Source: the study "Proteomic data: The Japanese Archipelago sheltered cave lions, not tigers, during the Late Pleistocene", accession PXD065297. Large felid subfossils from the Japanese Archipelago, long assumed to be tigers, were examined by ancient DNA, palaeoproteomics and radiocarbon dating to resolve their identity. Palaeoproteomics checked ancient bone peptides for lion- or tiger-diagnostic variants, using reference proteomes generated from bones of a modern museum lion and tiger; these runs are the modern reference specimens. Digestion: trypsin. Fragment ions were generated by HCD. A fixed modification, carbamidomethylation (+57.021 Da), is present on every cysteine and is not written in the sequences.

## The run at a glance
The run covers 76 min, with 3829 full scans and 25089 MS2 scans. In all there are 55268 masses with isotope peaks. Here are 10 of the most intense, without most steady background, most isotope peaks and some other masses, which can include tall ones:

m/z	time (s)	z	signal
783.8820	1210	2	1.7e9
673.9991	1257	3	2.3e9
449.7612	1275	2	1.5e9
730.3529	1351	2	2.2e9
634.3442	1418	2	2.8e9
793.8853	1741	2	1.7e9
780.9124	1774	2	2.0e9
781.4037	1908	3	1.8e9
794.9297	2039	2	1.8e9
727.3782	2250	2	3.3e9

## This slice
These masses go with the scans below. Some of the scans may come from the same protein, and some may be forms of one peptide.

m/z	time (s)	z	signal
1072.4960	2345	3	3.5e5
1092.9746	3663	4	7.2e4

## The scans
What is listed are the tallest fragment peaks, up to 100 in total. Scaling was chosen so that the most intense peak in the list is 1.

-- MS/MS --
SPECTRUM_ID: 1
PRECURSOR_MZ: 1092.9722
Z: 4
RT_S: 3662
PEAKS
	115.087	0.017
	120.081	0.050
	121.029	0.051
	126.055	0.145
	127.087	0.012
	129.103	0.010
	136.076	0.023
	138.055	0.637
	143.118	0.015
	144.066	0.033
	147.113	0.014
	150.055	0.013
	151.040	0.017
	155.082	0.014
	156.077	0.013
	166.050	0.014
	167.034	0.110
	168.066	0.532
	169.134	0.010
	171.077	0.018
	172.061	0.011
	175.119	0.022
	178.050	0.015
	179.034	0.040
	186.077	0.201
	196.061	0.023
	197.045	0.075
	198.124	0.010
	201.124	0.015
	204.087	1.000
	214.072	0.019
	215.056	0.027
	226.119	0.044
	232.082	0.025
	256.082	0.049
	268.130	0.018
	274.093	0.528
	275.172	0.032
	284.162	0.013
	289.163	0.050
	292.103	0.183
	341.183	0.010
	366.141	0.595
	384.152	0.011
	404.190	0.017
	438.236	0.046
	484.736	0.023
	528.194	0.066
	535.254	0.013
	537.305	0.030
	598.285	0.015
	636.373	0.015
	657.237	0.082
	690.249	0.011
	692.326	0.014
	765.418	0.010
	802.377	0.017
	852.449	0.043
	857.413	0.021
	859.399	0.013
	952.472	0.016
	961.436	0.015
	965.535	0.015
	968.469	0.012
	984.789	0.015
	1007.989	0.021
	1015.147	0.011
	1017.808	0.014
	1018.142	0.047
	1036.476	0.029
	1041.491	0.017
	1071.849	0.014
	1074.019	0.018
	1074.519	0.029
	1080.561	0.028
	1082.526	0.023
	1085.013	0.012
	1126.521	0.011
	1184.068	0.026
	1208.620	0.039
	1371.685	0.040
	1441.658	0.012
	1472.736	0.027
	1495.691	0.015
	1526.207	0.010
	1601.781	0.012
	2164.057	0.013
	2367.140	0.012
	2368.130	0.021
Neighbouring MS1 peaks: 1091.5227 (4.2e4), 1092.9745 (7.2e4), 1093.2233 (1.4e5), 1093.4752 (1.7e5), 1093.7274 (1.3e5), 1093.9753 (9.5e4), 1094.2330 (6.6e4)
Putative IDs:
1. SITFNETYQDISEVVYGAK with an N-glycan of about 2205 Da, composition not settled	0.90
From: Antithrombin-III (SERPINC1, A0A8C8XN58, Panthera leo)
Explained peaks:
120.081	Imm-F
129.103	y1-H2O
136.076	Imm-Y
138.055	HexNAc fragment
144.066	HexNAc fragment
147.113	y1
168.066	HexNAc-2H2O
186.077	HexNAc-H2O
201.124	b2
204.087	HexNAc
274.093	NeuAc-H2O
275.172	y3
284.162	b3-H2O
292.103	NeuAc
366.141	HexHexNAc
438.236	y4
528.194	Hex2HexNAc
537.305	y5
636.373	y6
657.237	HexHexNAcNeuAc
692.326	b6
765.418	y7
852.449	y8
857.413	Y2^3
965.535	y9
1080.561	y10
1082.526	Y0^2
1184.068	Y1^2
1208.620	y11
1371.685	y12
1472.736	y13
1601.781	y14
2164.057	Y0
2367.140	Y1
2368.130	Y1+i

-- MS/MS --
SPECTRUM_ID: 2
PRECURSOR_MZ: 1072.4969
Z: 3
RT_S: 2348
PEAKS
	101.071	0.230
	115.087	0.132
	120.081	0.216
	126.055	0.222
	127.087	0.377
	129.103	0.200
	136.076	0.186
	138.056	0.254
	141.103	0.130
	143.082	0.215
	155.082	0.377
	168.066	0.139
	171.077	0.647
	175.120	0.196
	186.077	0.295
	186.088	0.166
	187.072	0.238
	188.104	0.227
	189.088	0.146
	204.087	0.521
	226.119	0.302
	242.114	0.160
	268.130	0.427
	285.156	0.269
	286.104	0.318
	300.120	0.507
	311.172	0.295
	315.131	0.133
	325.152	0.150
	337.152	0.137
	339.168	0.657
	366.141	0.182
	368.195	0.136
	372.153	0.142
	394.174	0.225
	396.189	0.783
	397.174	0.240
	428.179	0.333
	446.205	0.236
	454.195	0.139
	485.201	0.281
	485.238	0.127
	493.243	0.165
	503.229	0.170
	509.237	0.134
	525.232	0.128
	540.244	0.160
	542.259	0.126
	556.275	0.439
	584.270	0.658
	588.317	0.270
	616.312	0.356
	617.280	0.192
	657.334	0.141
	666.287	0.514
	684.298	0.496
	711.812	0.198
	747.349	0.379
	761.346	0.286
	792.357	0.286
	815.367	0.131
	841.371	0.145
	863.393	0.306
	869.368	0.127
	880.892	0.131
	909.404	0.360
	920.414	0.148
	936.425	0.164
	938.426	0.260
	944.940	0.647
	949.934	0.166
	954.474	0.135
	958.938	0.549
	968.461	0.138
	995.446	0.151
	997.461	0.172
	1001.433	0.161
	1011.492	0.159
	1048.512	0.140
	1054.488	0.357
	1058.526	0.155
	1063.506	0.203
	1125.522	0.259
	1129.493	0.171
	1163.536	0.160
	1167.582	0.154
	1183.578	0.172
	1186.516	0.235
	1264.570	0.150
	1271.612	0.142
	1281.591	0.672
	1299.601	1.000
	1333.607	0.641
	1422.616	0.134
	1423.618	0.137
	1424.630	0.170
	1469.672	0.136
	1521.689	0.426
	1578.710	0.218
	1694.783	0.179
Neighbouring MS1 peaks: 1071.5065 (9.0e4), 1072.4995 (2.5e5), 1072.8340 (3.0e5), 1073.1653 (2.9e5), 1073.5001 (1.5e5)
Putative IDs: not identified

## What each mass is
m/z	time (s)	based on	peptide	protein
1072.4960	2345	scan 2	not assigned	-
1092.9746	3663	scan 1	SITFNETYQDISEVVYGAK with an N-glycan of about 2205 Da, composition not settled	SERPINC1